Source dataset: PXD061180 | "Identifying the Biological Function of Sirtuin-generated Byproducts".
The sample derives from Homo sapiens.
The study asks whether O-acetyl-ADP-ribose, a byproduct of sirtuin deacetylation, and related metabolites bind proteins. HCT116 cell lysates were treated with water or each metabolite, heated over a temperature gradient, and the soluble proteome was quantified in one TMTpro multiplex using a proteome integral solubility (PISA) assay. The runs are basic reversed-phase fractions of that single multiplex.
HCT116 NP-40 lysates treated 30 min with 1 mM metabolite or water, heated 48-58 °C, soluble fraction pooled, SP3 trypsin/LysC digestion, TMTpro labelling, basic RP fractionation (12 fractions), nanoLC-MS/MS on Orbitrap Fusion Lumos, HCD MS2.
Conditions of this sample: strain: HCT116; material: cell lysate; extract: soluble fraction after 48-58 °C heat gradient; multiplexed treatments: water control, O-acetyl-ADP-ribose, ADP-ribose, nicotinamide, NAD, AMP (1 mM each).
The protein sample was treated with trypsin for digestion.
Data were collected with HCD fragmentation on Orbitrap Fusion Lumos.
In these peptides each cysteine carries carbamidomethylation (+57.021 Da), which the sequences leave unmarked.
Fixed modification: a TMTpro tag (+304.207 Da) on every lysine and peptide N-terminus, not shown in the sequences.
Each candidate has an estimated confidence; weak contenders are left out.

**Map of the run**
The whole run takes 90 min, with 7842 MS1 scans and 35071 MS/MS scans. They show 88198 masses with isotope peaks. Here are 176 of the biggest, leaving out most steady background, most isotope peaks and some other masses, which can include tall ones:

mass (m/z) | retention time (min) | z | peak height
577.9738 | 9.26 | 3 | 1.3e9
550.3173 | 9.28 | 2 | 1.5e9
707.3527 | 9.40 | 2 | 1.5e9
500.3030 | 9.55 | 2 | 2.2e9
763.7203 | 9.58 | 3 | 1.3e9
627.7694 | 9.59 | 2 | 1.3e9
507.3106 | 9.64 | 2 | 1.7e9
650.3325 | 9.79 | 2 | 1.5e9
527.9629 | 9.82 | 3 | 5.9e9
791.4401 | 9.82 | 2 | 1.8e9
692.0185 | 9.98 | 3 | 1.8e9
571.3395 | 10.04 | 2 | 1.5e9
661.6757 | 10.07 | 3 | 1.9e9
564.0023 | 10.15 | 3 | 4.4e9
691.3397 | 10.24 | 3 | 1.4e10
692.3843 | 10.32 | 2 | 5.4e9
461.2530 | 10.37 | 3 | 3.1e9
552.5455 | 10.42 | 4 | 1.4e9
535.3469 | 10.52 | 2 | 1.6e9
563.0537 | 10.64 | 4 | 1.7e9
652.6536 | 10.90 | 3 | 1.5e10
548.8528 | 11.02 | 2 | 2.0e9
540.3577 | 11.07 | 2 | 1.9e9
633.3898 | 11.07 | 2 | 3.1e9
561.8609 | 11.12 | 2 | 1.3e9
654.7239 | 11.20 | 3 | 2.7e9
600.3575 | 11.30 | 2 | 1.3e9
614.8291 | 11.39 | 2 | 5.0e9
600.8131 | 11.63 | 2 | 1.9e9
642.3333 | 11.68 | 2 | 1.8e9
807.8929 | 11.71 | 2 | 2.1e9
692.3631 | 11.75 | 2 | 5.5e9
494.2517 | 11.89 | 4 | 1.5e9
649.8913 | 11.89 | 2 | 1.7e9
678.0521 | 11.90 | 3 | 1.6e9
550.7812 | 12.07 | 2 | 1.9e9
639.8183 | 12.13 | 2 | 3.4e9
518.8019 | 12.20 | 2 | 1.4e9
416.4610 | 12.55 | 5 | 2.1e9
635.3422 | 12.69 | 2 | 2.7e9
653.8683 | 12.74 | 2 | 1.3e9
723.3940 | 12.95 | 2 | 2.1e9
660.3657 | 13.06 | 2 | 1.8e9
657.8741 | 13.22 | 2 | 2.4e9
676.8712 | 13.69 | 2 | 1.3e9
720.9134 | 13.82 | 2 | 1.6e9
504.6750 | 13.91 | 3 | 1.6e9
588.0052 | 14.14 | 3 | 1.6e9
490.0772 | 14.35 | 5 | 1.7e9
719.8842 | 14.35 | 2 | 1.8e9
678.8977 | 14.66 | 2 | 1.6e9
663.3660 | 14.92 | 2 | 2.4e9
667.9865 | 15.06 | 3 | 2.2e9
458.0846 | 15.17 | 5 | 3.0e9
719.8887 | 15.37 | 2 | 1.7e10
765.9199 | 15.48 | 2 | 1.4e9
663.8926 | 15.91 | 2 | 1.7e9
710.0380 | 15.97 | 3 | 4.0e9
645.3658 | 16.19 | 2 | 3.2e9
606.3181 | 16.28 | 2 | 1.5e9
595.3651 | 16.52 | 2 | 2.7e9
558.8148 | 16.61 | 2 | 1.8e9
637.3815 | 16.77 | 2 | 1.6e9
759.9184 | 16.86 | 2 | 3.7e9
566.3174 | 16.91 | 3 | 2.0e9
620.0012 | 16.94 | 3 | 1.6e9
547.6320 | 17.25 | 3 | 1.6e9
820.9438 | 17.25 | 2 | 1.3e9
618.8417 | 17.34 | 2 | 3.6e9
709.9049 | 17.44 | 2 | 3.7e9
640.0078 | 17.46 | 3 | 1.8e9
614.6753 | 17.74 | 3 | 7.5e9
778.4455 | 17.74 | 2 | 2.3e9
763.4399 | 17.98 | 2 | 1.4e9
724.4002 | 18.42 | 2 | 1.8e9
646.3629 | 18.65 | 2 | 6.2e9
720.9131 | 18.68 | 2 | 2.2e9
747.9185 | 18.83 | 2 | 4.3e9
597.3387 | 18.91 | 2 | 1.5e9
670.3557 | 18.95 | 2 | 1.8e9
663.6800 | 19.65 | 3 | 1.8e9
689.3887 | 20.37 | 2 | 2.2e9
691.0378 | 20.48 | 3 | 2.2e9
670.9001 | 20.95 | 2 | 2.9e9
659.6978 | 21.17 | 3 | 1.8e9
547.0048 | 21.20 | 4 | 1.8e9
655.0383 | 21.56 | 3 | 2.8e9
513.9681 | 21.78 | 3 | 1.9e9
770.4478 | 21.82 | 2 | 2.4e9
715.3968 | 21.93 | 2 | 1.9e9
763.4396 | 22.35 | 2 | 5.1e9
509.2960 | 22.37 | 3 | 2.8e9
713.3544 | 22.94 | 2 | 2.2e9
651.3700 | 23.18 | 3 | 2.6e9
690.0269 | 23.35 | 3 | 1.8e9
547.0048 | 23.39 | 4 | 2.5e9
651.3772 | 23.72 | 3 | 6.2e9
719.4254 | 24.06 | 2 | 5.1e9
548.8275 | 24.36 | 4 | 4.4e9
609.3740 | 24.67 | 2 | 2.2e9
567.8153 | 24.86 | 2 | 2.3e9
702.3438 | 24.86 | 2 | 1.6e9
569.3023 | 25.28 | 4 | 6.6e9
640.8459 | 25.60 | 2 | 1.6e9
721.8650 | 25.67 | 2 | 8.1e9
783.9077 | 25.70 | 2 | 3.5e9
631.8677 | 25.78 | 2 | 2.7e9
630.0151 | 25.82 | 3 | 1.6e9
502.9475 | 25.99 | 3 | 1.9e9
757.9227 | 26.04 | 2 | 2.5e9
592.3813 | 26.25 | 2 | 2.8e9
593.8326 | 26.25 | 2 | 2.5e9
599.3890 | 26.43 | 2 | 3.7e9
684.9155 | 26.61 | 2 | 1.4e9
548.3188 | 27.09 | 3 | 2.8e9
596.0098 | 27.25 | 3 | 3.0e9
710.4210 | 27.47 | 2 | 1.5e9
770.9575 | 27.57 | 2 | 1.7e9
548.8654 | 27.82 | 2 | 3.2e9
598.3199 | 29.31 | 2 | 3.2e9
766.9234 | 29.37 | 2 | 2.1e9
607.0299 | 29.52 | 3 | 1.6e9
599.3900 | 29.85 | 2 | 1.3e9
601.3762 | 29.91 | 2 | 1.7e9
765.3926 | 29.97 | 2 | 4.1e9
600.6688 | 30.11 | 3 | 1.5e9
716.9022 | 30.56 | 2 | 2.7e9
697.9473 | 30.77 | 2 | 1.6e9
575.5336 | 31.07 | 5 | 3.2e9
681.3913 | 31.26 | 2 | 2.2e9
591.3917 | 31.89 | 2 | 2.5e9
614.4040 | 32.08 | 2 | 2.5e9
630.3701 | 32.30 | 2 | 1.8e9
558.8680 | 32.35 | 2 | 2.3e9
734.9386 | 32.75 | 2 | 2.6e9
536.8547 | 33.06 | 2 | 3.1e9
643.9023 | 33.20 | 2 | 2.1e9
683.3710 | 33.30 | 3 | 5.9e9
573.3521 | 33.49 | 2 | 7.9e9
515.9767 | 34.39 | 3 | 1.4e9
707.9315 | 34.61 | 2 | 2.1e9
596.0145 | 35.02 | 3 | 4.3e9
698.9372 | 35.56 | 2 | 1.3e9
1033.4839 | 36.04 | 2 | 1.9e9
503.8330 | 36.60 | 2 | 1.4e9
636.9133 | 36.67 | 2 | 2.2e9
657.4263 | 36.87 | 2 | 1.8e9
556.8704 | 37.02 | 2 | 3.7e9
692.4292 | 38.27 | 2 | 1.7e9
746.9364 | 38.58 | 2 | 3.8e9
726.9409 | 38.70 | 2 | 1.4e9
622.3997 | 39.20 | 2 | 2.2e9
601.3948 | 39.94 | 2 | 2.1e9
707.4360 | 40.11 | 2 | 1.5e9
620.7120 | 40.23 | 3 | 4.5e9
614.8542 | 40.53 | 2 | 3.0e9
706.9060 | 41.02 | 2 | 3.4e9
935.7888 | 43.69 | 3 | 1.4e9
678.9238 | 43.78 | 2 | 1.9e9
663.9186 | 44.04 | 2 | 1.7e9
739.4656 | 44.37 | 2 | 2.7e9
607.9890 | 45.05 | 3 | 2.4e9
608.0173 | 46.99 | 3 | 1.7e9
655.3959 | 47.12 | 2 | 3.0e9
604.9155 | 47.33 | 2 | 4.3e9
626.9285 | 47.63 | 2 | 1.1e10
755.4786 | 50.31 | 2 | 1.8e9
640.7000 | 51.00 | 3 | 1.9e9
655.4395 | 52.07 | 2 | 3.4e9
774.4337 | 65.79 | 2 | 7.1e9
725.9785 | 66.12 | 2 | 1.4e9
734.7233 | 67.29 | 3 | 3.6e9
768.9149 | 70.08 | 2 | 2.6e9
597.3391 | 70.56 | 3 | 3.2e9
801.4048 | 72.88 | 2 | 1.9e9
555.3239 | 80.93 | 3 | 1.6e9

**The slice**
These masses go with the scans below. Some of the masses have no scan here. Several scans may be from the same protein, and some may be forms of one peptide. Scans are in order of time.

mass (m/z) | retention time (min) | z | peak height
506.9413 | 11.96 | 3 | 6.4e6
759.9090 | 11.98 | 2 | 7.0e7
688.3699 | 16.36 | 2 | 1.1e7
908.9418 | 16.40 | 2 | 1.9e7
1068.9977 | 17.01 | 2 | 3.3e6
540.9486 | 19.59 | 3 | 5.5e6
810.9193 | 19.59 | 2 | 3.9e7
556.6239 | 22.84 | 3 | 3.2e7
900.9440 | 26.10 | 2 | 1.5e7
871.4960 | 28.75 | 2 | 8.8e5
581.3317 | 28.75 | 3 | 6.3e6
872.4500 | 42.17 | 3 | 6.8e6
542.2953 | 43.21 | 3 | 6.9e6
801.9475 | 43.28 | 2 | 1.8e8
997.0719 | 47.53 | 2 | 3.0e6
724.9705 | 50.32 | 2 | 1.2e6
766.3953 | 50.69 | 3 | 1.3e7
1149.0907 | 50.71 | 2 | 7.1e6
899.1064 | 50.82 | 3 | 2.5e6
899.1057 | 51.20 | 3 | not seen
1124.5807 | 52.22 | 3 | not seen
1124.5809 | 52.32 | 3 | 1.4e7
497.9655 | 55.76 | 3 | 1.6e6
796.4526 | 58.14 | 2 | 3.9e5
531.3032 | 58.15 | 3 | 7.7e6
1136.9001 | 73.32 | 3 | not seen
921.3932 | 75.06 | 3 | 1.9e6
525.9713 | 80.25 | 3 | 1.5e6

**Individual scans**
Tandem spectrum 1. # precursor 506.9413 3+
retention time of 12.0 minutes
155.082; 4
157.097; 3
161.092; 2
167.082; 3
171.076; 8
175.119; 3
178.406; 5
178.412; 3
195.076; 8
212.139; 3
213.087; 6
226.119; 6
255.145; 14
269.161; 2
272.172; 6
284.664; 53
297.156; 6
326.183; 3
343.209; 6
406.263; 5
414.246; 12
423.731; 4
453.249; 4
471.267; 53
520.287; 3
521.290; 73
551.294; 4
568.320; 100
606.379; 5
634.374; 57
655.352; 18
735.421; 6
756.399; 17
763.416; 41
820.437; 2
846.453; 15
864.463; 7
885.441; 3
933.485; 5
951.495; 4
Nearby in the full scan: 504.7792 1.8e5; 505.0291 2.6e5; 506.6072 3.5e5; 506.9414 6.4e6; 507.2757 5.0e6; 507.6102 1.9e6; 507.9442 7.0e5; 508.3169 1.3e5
Shortlist: {"TDLETSPGAAPR": 0.99}
Protein: Capping protein, Arp2/3 and myosin-I linker protein 2 (CARMIL2, Q6F5E8)
Ions assigned: 155.082 PG internal, 175.119 y1, 226.119 PGA internal, 255.145 y2-NH3, 272.172 y2, 284.664 y6++, 297.156 PGAA internal, 326.183 y3-NH3, 343.209 y3, 406.263 b1, 414.246 y4, 471.267 y5, 521.290 b2, 551.294 y6-NH3, 568.320 y6, 606.379 a3, 634.374 b3, 655.352 y7, 735.421 a4, 756.399 y8, 763.416 b4, 846.453 b5-H2O, 864.463 b5, 885.441 y9, 933.485 b6-H2O, 951.495 b6

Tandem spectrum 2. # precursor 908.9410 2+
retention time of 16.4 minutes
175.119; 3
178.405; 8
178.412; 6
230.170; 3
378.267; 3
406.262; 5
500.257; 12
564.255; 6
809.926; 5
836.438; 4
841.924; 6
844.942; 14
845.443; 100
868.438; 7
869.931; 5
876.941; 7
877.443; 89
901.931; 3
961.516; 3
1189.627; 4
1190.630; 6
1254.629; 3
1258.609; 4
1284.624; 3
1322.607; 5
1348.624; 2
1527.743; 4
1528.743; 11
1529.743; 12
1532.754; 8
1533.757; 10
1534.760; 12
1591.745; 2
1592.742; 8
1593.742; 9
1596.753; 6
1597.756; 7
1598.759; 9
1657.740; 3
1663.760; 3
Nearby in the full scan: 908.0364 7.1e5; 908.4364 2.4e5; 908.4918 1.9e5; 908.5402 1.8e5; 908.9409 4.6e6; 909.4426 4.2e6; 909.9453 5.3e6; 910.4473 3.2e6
Shortlist: {"TM(ox)TELEIDM(ox)NQR": 0.90}
Protein: Ubiquitin carboxyl-terminal hydrolase 5 (USP5, P45974)
Ions assigned: 175.119 y1, 378.267 a1, 406.262 b1, 500.257 y4-CH4SO, 564.255 y4, 876.941 precursor-CH4SO++, 961.516 b6-CH4SO, 1189.627 b8-CH4SO

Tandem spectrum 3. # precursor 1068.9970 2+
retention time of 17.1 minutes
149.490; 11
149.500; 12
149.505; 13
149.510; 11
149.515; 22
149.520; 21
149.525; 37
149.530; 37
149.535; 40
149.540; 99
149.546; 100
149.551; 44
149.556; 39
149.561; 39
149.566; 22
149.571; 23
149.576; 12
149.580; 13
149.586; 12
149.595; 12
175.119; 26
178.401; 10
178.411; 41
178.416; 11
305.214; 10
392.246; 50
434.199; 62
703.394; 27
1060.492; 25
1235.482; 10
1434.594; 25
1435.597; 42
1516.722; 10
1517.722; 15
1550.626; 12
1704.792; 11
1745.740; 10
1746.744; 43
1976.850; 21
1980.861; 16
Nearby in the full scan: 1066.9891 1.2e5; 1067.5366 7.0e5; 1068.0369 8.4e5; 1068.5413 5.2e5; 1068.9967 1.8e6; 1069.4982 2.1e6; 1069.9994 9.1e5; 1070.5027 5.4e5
Shortlist: {"SPVDSLSSSSSSYDGSDR": 0.60, "something else": 0.40}
Protein: Myocyte-specific enhancer factor 2A (MEF2A, Q02078), if the peptide is right
Ions assigned: 175.119 y1, 305.214 cleaved tag, 392.246 b1, 434.199 y4, 703.394 b4, 1434.594 y14, 1435.597 y14 M+1, 1745.740 y17

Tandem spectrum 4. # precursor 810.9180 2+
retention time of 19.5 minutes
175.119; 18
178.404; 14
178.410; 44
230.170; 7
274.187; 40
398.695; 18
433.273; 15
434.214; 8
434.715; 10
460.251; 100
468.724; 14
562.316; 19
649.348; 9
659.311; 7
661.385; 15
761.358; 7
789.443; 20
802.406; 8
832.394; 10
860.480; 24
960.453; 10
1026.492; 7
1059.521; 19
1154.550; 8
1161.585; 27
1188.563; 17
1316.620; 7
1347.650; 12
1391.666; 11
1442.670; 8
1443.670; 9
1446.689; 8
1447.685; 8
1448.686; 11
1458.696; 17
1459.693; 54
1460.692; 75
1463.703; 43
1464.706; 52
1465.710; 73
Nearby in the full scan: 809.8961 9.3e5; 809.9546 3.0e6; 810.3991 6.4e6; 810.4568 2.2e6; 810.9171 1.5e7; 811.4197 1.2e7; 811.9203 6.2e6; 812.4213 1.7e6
Shortlist: {"QEVQAWDGEVR": 0.99}
Protein: Ubiquitin carboxyl-terminal hydrolase 5 (USP5, P45974)
Ions assigned: 175.119 y1, 274.187 y2, 433.273 b1, 460.251 y4, 562.316 b2, 661.385 b3, 761.358 y6, 789.443 b4, 802.406 precursor-NH3++, 832.394 y7, 860.480 b5, 960.453 y8, 1059.521 y9, 1161.585 b7, 1188.563 y10, 1347.650 b9

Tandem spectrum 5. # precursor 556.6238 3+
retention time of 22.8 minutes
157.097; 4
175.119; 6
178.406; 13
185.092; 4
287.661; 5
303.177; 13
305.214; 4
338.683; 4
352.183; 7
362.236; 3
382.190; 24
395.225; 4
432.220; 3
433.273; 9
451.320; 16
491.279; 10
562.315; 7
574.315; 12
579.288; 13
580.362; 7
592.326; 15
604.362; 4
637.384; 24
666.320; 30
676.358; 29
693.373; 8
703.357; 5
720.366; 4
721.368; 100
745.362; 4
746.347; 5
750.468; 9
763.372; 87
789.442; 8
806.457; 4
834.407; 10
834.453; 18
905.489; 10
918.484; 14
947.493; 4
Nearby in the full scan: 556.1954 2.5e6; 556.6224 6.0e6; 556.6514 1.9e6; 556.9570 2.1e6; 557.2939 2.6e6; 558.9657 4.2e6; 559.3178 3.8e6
Shortlist: {"GETELAPSFEQR": 0.99}
Protein: Capping protein, Arp2/3 and myosin-I linker protein 2 (CARMIL2, Q6F5E8)
Ions assigned: 157.097 PS-CO internal, 175.119 y1, 185.092 PS internal, 303.177 y2, 305.214 cleaved tag, 362.236 b1, 382.190 y6++, 432.220 y3, 491.279 b2, 574.315 b3-H2O, 579.288 y4, 592.326 b3, 666.320 y5, 693.373 a4, 703.357 b4-H2O, 721.368 b4, 745.362 y6-H2O, 746.347 y6-NH3, 763.372 y6, 806.457 a5, 834.407 y7, 834.453 b5, 905.489 b6, 947.493 y8

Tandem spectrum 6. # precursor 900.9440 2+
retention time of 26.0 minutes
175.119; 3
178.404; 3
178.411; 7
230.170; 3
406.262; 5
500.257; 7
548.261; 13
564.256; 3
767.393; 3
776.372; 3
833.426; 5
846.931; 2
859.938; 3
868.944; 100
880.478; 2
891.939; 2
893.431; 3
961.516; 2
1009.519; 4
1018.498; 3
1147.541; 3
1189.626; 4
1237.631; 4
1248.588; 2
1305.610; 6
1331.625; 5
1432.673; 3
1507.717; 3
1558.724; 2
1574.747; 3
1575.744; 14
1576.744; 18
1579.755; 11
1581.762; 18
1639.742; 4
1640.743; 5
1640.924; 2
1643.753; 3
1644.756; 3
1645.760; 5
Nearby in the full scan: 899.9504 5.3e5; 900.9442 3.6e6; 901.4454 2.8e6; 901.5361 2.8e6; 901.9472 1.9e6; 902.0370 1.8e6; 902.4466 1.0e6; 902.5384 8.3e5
Compared with scan 2, this peptide measures about 15.99 Da lighter. The peaks in common include that scan's b1, y1 and y4.
Shortlist: {"TMTELEIDM(ox)NQR": 0.60, "TM(ox)TELEIDMNQR": 0.30}
Protein: Ubiquitin carboxyl-terminal hydrolase 5 (USP5, P45974)
Ions assigned, taking the likeliest candidate: 175.119 y1, 406.262 b1, 500.257 y4-CH4SO, 564.256 y4, 767.393 b4, 868.944 precursor-CH4SO++, 880.478 b5, 891.939 precursor-H2O++, 1009.519 b6, 1237.631 b8, 1331.625 y11-CH4SO

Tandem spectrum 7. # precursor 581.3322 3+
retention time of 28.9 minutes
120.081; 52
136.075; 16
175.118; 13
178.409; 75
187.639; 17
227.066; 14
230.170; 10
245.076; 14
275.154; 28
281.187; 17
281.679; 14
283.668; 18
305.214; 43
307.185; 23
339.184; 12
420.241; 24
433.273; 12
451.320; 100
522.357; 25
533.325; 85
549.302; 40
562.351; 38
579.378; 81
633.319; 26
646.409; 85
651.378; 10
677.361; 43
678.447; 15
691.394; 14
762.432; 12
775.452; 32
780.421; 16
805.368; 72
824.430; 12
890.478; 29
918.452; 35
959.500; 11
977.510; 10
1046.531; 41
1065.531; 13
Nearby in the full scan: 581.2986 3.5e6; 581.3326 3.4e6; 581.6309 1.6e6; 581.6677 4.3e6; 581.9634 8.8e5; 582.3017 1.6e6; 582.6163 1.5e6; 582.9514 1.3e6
Shortlist: {"DLIEDSSVQK": 0.99}
Protein: La-related protein 4 (LARP4, Q71RC2)
Ions assigned: 227.066 ED-H2O internal, 245.076 ED internal, 281.679 y2-NH3++, 305.214 cleaved tag, 420.241 b1, 451.320 y1, 533.325 b2, 562.351 y2-NH3, 579.378 y2, 646.409 b3, 678.447 y3, 775.452 b4, 890.478 b5, 959.500 b6-H2O, 977.510 b6, 1046.531 b7-H2O

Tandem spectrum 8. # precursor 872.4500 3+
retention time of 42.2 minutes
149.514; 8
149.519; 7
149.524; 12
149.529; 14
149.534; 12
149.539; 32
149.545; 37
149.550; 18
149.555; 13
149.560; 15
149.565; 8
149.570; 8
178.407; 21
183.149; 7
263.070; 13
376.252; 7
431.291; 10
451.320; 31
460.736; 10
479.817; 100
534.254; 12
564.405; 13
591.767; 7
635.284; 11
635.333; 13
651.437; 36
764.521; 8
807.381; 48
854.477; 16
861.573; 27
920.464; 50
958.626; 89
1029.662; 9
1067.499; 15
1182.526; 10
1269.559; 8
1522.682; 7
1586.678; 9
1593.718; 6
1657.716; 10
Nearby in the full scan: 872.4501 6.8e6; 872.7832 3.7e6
Shortlist: {"AGSDGDIM(ox)DSSTEAPPISIK": 0.99}
Protein: Capping protein, Arp2/3 and myosin-I linker protein 2 (CARMIL2, Q6F5E8)
Ions assigned: 263.070 M(ox)D internal, 376.252 b1, 431.291 y5++, 451.320 y1, 479.817 y6++, 564.405 y2, 635.333 b4, 651.437 y3, 764.521 y4, 807.381 b6, 861.573 y5, 920.464 b7, 958.626 y6, 1029.662 y7, 1067.499 b8, 1182.526 b9, 1269.559 b10, 1522.682 b13-CH4SO, 1586.678 b13, 1593.718 b14-CH4SO, 1657.716 b14

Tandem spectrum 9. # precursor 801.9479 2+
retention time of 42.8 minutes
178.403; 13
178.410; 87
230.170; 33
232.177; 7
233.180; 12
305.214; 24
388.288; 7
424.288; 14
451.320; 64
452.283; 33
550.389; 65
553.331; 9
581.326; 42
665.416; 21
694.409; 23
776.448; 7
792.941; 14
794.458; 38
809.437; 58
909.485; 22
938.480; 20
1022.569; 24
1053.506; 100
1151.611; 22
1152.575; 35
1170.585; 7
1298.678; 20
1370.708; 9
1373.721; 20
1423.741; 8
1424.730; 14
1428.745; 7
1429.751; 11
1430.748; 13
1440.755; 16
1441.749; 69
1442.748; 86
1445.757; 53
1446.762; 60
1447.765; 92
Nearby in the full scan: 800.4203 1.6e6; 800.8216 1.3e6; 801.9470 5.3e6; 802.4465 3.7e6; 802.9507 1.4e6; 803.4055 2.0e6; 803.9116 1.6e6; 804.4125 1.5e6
Shortlist: {"FELDEDVK": 0.99}
Protein: Ubiquitin carboxyl-terminal hydrolase 5 (USP5, P45974)
Ions assigned: 305.214 cleaved tag, 424.288 a1, 451.320 y1, 452.283 b1, 550.389 y2, 553.331 a2, 581.326 b2, 665.416 y3, 694.409 b3, 776.448 y4-H2O, 792.941 precursor-H2O++, 794.458 y4, 809.437 b4, 909.485 y5, 938.480 b5, 1022.569 y6, 1053.506 b6, 1151.611 y7, 1152.575 b7

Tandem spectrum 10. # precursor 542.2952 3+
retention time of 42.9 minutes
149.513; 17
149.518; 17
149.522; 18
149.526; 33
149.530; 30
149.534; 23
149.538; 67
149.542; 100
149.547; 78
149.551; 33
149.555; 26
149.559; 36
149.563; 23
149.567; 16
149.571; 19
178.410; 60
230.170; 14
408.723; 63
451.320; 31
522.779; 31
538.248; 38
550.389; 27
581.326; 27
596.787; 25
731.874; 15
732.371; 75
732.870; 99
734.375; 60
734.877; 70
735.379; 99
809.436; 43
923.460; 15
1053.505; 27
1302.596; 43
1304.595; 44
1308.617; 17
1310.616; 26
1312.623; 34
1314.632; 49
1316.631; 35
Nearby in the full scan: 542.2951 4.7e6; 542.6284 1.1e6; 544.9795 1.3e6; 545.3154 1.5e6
Shortlist: {"FELDEDVK and a sodium ion in place of a proton (+21.982 Da), position not fixed by the fragments": 0.40, "something else": 0.60}
Protein: Ubiquitin carboxyl-terminal hydrolase 5 (USP5, P45974), if the peptide is right
Ions assigned: 408.723 y4++, 451.320 y1, 522.779 y6++, 550.389 y2, 581.326 b2, 809.436 b4

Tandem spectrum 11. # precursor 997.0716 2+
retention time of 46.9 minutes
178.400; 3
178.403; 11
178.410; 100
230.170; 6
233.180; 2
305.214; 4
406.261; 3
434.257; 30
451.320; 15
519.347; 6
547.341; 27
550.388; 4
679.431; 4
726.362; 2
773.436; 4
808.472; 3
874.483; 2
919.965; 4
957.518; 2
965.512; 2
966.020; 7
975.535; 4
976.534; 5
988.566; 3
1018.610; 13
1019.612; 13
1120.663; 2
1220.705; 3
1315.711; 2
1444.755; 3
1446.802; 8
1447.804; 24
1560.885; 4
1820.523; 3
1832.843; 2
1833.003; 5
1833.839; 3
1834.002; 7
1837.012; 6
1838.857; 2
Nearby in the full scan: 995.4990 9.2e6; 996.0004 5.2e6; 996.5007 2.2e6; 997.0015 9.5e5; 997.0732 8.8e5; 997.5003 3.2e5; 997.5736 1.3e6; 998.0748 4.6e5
Shortlist: {"EIPETTPIEEVK": 0.99}
Protein: La-related protein 4 (LARP4, Q71RC2)
Ions assigned: 305.214 cleaved tag, 406.261 a1, 434.257 b1, 451.320 y1, 519.347 a2, 547.341 b2, 550.388 y2, 679.431 y3, 773.436 b4, 808.472 y4, 874.483 b5, 957.518 b6-H2O, 975.535 b6, 988.566 precursor-NH3++, 1018.610 y6, 1019.612 y6 M+1, 1220.705 y8, 1446.802 y10

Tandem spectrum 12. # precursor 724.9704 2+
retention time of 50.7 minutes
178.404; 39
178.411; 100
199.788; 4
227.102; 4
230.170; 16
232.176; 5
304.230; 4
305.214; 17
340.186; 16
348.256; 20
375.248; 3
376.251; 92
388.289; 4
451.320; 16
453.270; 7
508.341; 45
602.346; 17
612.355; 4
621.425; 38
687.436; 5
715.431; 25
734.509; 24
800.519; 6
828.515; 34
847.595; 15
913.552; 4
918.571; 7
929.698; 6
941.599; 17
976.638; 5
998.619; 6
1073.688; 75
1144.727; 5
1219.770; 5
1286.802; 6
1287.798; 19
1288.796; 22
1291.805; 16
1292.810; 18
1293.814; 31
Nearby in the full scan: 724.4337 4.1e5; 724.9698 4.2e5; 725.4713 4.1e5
Shortlist: {"APEIIIGK": 0.99}
Protein: Serine/threonine-protein kinase PRP4 homolog (PRP4K, Q13523)
Ions assigned: 227.102 PE internal, 305.214 cleaved tag, 340.186 PEI internal, 348.256 a1, 376.251 b1, 451.320 y1, 453.270 PEII internal, 508.341 y2, 602.346 b3, 621.425 y3, 687.436 a4, 715.431 b4, 734.509 y4, 800.519 a5, 828.515 b5, 847.595 y5, 941.599 b6, 976.638 y6, 998.619 b7, 1073.688 y7

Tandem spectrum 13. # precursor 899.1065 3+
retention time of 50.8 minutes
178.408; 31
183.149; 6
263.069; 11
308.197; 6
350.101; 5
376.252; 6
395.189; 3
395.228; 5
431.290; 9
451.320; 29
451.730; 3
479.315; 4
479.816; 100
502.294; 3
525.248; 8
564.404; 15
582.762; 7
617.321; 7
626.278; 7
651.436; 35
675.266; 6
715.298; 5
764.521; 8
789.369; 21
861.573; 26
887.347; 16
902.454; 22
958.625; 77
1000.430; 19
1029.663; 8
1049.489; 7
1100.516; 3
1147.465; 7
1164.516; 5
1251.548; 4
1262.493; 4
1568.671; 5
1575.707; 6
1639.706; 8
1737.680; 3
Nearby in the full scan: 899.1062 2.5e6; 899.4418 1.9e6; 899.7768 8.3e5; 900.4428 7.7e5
Compared with scan 8, the neutral mass is about 79.97 Da heavier. The peaks in common include that scan's y2, y3, y4, y5, y5++, y6, y6++ and y7. Moved by the same mass: scan 8's b4 to 715.298, b6 to 887.347, b7 to 1000.430, b8 to 1147.465, b9 to 1262.493.
Shortlist: {"AGS(ph)DGDIM(ox)DSSTEAPPISIK": 0.95}
Protein: Capping protein, Arp2/3 and myosin-I linker protein 2 (CARMIL2, Q6F5E8)
Ions assigned: 263.069 M(ox)D internal, 308.197 PPI internal, 350.101 M(ox)DS internal, 376.252 b1, 395.228 PPIS internal, 431.290 y5++, 451.320 y1, 479.816 y6++, 502.294 b3-H3PO4, 564.404 y2, 617.321 b4-H3PO4, 651.436 y3, 715.298 b4, 764.521 y4, 789.369 b6-H3PO4, 861.573 y5, 887.347 b6, 902.454 b7-H3PO4, 958.625 y6, 1000.430 b7, 1029.663 y7, 1049.489 b8-H3PO4, 1147.465 b8, 1164.516 b9-H3PO4, 1251.548 b10-H3PO4, 1262.493 b9, 1568.671 b13-H3PO4, 1639.706 b14-H3PO4, 1737.680 b14

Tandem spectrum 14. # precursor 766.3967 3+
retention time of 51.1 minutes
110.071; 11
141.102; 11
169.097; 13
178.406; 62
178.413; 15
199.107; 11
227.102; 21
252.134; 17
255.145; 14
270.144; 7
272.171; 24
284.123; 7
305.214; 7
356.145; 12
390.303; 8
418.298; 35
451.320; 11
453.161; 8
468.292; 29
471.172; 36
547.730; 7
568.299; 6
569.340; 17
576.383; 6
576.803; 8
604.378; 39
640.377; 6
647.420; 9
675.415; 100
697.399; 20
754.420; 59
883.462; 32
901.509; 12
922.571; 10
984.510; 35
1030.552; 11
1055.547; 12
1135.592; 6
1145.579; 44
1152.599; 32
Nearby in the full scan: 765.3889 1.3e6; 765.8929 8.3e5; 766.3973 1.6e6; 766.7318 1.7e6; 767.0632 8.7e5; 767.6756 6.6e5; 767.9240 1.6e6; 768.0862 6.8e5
Shortlist: {"LWAPEEDPATEGGATPVPR": 0.99}
Protein: Capping protein, Arp2/3 and myosin-I linker protein 2 (CARMIL2, Q6F5E8)
Ions assigned: 141.102 AP-CO internal, 169.097 AP internal, 199.107 TP internal, 227.102 PE internal, 252.134 PAT-H2O internal, 255.145 y2-NH3, 270.144 PAT internal, 272.171 y2, 284.123 DPA internal, 305.214 cleaved tag, 356.145 PEE internal, 390.303 a1, 418.298 b1, 468.292 y4, 471.172 PEED internal, 569.340 y5, 576.383 a2, 576.803 y12++, 604.378 b2, 640.377 y6, 647.420 a3, 675.415 b3, 697.399 y7, 754.420 y8, 883.462 y9, 901.509 b5, 984.510 y10, 1030.552 b6, 1055.547 y11, 1145.579 b7, 1152.599 y12

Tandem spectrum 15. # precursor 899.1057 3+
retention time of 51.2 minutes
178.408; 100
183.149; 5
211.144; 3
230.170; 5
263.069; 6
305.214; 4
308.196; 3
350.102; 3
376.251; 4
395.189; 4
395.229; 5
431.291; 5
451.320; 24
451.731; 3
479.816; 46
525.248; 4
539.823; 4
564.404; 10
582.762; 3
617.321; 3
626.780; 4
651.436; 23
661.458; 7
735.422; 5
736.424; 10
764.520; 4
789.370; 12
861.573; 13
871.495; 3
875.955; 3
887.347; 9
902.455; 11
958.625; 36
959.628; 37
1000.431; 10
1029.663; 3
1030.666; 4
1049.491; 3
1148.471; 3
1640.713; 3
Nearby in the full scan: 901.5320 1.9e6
Same precursor as scan 13 and at about the same time. Shared peaks include that scan's y2, y3, y4, y5, y5++, y6, y6++ and y7.
Shortlist: {"AGS(ph)DGDIM(ox)DSSTEAPPISIK": 0.90}
Protein: Capping protein, Arp2/3 and myosin-I linker protein 2 (CARMIL2, Q6F5E8)
Ions assigned: 183.149 PI-CO internal, 211.144 PI internal, 263.069 M(ox)D internal, 305.214 cleaved tag, 308.196 PPI internal, 350.102 M(ox)DS internal, 376.251 b1, 395.229 PPIS internal, 431.291 y5++, 451.320 y1, 479.816 y6++, 564.404 y2, 617.321 b4-H3PO4, 651.436 y3, 764.520 y4, 789.370 b6-H3PO4, 861.573 y5, 887.347 b6, 902.455 b7-H3PO4, 958.625 y6, 959.628 y6 M+1, 1000.431 b7, 1029.663 y7, 1030.666 y7 M+1, 1049.491 b8-H3PO4

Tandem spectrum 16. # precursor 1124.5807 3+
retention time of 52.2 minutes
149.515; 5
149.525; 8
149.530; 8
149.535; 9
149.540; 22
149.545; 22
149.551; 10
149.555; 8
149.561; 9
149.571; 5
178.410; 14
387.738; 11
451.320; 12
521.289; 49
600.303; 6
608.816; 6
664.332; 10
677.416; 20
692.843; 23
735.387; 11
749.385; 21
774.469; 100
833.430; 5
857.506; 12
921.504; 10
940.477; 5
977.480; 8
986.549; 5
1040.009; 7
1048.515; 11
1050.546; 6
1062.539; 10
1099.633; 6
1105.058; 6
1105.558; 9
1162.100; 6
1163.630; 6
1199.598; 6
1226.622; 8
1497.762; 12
Shortlist: {"TDPGTATNHQGLPAVDSEILEM(ox)PPEK": 0.99}
Protein: UBX domain-containing protein 7 (UBXN7, O94888)
Ions assigned: 387.738 y4++, 451.320 y1, 521.289 b2, 600.303 b9++, 664.332 b10++, 677.416 y3, 692.843 b11++, 749.385 b12++, 774.469 y4, 833.430 b14++, 857.506 y5-CH4SO, 921.504 y5, 940.477 b16++, 986.549 y6-CH4SO, 1040.009 b18-NH3++, 1048.515 b18++, 1050.546 y6, 1062.539 b8, 1099.633 y7-CH4SO, 1105.058 b19++, 1105.558 b19++ M+1, 1163.630 y7, 1199.598 b9, 1497.762 b12

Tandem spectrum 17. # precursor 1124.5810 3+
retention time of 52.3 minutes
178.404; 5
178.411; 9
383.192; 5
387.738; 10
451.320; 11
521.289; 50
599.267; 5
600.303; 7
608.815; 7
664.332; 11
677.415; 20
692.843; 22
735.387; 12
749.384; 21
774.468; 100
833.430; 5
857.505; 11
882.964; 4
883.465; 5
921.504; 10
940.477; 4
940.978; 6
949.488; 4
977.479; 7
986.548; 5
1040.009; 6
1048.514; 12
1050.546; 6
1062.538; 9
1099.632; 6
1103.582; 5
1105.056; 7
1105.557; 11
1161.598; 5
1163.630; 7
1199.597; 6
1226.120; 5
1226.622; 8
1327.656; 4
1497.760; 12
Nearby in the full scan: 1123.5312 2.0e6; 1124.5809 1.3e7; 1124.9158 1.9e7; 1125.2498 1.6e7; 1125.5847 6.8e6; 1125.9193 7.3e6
The same precursor as scan 16 and at about the same time. Shared peaks include that scan's b19++, y1, y3, y4, y4++, y5, y6 and y7.
Shortlist: {"TDPGTATNHQGLPAVDSEILEM(ox)PPEK": 0.99}
Protein: UBX domain-containing protein 7 (UBXN7, O94888)
Ions assigned: 383.192 PAVD internal, 387.738 y4++, 451.320 y1, 521.289 b2, 599.267 PAVDSE internal, 600.303 b9++, 664.332 b10++, 677.415 y3, 692.843 b11++, 749.384 b12++, 774.468 y4, 833.430 b14++, 857.505 y5-CH4SO, 882.964 b15++, 883.465 b15++ M+1, 921.504 y5, 940.477 b16++, 940.978 b16++ M+1, 986.548 y6-CH4SO, 1040.009 b18-NH3++, 1048.514 b18++, 1050.546 y6, 1062.538 b8, 1099.632 y7-CH4SO, 1105.056 b19++, 1105.557 b19++ M+1, 1161.598 b20++, 1163.630 y7, 1199.597 b9, 1226.120 b21++, 1226.622 b21++ M+1, 1327.656 b10, 1497.760 b12

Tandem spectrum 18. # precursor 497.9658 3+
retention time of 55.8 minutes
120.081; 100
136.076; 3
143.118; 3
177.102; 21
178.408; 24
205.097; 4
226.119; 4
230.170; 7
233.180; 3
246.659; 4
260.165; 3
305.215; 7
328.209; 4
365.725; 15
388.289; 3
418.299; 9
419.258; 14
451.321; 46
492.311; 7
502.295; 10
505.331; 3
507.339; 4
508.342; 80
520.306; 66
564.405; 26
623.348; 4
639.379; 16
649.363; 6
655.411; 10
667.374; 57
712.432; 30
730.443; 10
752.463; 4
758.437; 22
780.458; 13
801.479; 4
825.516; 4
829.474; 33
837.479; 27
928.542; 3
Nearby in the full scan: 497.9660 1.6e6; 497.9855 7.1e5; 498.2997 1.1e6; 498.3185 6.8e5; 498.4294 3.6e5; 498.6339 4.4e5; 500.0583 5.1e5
Shortlist: {"NTFLGFGK": 0.99}
Protein: Ubiquitin carboxyl-terminal hydrolase 5 (USP5, P45974)
Ions assigned: 120.081 imm F, 177.102 GF-CO internal, 205.097 GF internal, 305.215 cleaved tag, 328.209 y3++, 419.258 b1, 451.321 y1, 492.311 a2, 502.295 b2-H2O, 508.342 y2, 520.306 b2, 639.379 a3, 649.363 b3-H2O, 655.411 y3, 667.374 b3, 712.432 y4, 752.463 a4, 780.458 b4, 825.516 y5, 837.479 b5

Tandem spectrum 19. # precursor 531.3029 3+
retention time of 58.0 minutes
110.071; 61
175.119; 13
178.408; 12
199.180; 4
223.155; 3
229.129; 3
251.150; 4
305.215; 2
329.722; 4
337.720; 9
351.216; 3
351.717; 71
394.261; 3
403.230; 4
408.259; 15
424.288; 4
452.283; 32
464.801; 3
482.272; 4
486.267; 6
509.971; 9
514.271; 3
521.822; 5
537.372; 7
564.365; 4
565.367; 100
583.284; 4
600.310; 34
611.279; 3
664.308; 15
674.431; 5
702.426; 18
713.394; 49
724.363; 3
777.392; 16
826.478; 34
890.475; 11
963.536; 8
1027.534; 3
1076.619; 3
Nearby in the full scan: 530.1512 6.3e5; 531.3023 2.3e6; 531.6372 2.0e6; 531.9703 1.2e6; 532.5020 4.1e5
Shortlist: {"FLHLINM(ox)VER": 0.99}
Protein: Ubiquitin carboxyl-terminal hydrolase 5 (USP5, P45974)
Ions assigned: 110.071 imm H, 175.119 y1, 223.155 LH-CO internal, 251.150 LH internal, 305.215 cleaved tag, 351.717 b3++, 403.230 y3, 408.259 b4++, 424.288 a1, 452.283 b1, 464.801 b5++, 482.272 y8-CH4SO++, 486.267 y4-CH4SO, 509.971 precursor-CH4SO+++, 514.271 y8++, 521.822 b6++, 537.372 a2, 565.367 b2, 600.310 y5-CH4SO, 664.308 y5, 674.431 a3, 702.426 b3, 713.394 y6-CH4SO, 777.392 y6, 826.478 y7-CH4SO, 890.475 y7, 963.536 y8-CH4SO, 1027.534 y8, 1076.619 y9-CH4SO

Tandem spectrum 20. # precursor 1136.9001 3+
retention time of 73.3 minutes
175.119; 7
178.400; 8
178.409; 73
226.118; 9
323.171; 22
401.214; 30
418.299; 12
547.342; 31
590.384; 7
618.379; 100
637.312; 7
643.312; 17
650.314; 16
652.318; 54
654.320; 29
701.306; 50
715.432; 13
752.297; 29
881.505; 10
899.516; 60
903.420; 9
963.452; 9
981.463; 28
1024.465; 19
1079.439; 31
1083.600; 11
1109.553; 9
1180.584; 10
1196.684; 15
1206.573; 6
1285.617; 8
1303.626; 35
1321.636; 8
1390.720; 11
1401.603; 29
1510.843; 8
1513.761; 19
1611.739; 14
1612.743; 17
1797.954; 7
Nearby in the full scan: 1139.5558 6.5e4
Shortlist: {"LEAPPSPSLGSGLGTEPLPPQPTEPSS(ph)PER": 0.85, "LEAPPSPSLGSGLGTEPLPPQPTEPS(ph)SPER": 0.15}
Protein: Capping protein, Arp2/3 and myosin-I linker protein 2 (CARMIL2, Q6F5E8)
Ions assigned, taking the likeliest candidate: 175.119 y1, 226.118 PQ internal, 323.171 PPQ internal, 401.214 y3, 418.299 b1, 547.342 b2, 590.384 a3, 618.379 b3, 650.314 PPQPTE internal, 652.318 y12-H3PO4++, 654.320 y6-H3PO4, 701.306 y12++, 715.432 b4, 752.297 y6, 881.505 b6-H2O, 899.516 b6, 981.463 y9-H3PO4, 1079.439 y9, 1083.600 b8, 1196.684 b9, 1206.573 y11-H3PO4, 1303.626 y12-H3PO4, 1401.603 y12, 1510.843 b13, 1513.761 y14-H3PO4, 1611.739 y14, 1612.743 y14 M+1, 1797.954 b16

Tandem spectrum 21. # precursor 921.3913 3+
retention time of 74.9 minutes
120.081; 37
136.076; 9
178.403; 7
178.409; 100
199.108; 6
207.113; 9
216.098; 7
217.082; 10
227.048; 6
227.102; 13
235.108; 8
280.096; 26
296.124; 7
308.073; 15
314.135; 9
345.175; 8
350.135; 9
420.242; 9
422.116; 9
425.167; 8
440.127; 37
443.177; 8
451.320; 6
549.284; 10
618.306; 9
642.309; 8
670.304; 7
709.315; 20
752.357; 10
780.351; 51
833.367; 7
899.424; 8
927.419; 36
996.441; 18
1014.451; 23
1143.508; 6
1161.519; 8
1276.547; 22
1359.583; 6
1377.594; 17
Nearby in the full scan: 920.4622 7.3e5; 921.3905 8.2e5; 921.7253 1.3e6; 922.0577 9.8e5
Shortlist: {"DECAFSFDTPESEGGLYICM(ox)N": 0.99}
Protein: Ubiquitin carboxyl-terminal hydrolase 5 (USP5, P45974)
Ions assigned: 120.081 imm F, 136.076 imm Y, 199.108 TP internal, 207.113 FS-CO internal, 216.098 y2-CH4SO, 217.082 DT internal, 227.102 PE internal, 235.108 FS internal, 280.096 y2, 296.124 DTP-H2O internal, 308.073 CM(ox) internal, 314.135 DTP internal, 350.135 SFD internal, 420.242 b1, 422.116 y3-H2O, 440.127 y3, 443.177 DTPE internal, 549.284 b2, 709.315 b3, 752.357 a4, 780.351 b4, 899.424 a5, 927.419 b5, 996.441 b6-H2O, 1014.451 b6, 1143.508 b7-H2O, 1161.519 b7, 1276.547 b8, 1359.583 b9-H2O, 1377.594 b9

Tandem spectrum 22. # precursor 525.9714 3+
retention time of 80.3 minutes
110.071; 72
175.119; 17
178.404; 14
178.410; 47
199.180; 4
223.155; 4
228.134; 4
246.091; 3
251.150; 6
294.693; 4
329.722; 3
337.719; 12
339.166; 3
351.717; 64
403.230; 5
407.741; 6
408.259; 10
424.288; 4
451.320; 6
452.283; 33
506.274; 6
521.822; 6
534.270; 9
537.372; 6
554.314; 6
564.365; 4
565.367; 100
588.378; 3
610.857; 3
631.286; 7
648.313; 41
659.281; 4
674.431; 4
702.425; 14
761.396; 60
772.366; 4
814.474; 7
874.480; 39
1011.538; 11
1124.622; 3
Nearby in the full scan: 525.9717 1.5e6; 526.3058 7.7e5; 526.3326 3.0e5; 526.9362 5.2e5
Relative to scan 19, the neutral mass is about 15.99 Da lighter. The peaks in common include that scan's b1, b2, b3, b3++, b4++, b6++, y1 and y3. Moved by the same mass, divided by the ion's charge: scan 19's y5 to 648.313, y6 to 761.396, y7 to 874.480, y8 to 1011.538, y8++ to 506.274.
Shortlist: {"FLHLINMVER": 0.99}
Protein: Ubiquitin carboxyl-terminal hydrolase 5 (USP5, P45974)
Ions assigned: 110.071 imm H, 175.119 y1, 223.155 LH-CO internal, 228.134 IN internal, 246.091 NM internal, 251.150 LH internal, 351.717 b3++, 403.230 y3, 408.259 b4++, 424.288 a1, 452.283 b1, 506.274 y8++, 521.822 b6++, 534.270 y4, 537.372 a2, 565.367 b2, 631.286 y5-NH3, 648.313 y5, 674.431 a3, 702.425 b3, 761.396 y6, 874.480 y7, 1011.538 y8, 1124.622 y9

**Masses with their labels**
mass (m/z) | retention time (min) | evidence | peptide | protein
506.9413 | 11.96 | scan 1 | TDLETSPGAAPR | CARMIL2
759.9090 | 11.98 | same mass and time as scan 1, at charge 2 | TDLETSPGAAPR | CARMIL2
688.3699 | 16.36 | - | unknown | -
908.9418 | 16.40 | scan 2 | TM(ox)TELEIDM(ox)NQR | USP5
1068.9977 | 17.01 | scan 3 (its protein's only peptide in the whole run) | SPVDSLSSSSSSYDGSDR (uncertain) | MEF2A, if the peptide is right (rests on one peptide)
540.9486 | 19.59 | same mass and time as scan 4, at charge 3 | QEVQAWDGEVR | USP5
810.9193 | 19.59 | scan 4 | QEVQAWDGEVR | USP5
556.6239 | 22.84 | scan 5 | GETELAPSFEQR | CARMIL2
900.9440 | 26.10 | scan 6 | TMTELEIDM(ox)NQR (site uncertain) | USP5
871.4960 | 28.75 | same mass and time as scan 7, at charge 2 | DLIEDSSVQK | LARP4
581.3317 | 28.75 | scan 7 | DLIEDSSVQK | LARP4
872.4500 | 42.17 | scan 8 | AGSDGDIM(ox)DSSTEAPPISIK | CARMIL2
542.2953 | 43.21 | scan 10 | FELDEDVK, carrying a sodium ion in place of a proton (+21.982 Da) at an undetermined site (only a guess) | USP5, if the peptide is right
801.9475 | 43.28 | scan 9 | FELDEDVK | USP5
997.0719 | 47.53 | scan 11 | EIPETTPIEEVK | LARP4
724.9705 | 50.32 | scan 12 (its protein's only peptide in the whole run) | APEIIIGK | PRP4K (rests on one peptide)
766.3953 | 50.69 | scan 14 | LWAPEEDPATEGGATPVPR | CARMIL2
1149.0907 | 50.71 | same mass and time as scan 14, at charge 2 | LWAPEEDPATEGGATPVPR | CARMIL2
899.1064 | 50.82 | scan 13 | AGS(ph)DGDIM(ox)DSSTEAPPISIK | CARMIL2
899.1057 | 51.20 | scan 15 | AGS(ph)DGDIM(ox)DSSTEAPPISIK | CARMIL2
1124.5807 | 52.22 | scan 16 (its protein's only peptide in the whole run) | TDPGTATNHQGLPAVDSEILEM(ox)PPEK | UBXN7 (rests on one peptide)
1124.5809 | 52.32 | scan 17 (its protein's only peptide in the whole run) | TDPGTATNHQGLPAVDSEILEM(ox)PPEK | UBXN7 (rests on one peptide)
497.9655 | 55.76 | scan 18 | NTFLGFGK | USP5
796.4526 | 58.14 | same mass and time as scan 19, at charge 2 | FLHLINM(ox)VER | USP5
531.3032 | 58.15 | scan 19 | FLHLINM(ox)VER | USP5
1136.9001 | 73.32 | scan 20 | LEAPPSPSLGSGLGTEPLPPQPTEPSS(ph)PER (site uncertain) | CARMIL2
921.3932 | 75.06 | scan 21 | DECAFSFDTPESEGGLYICM(ox)N | USP5
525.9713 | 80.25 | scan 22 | FLHLINMVER | USP5

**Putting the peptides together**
- Scans 1, 5, 8, 13, 14, 15 and 20: 5 peptides of Capping protein, Arp2/3 and myosin-I linker protein 2 (CARMIL2, Q6F5E8). These scans cover residues 1074-1092, 1115-1126, 1201-1212, 1244-1263 and 1390-1419 of its 1435 residues.
- Scans 2, 4, 6, 9, 18, 19, 21 and 22: 6 peptides of Ubiquitin carboxyl-terminal hydrolase 5 (USP5, P45974). These scans cover residues 28-55, 114-121, 164-174, 292-303 and 440-449 of its 858 residues. Scan 10 may belong here too.
- Scans 7 and 11: 2 peptides of La-related protein 4 (LARP4, Q71RC2). These scans cover residues 205-216 and 563-572 of its 724 residues.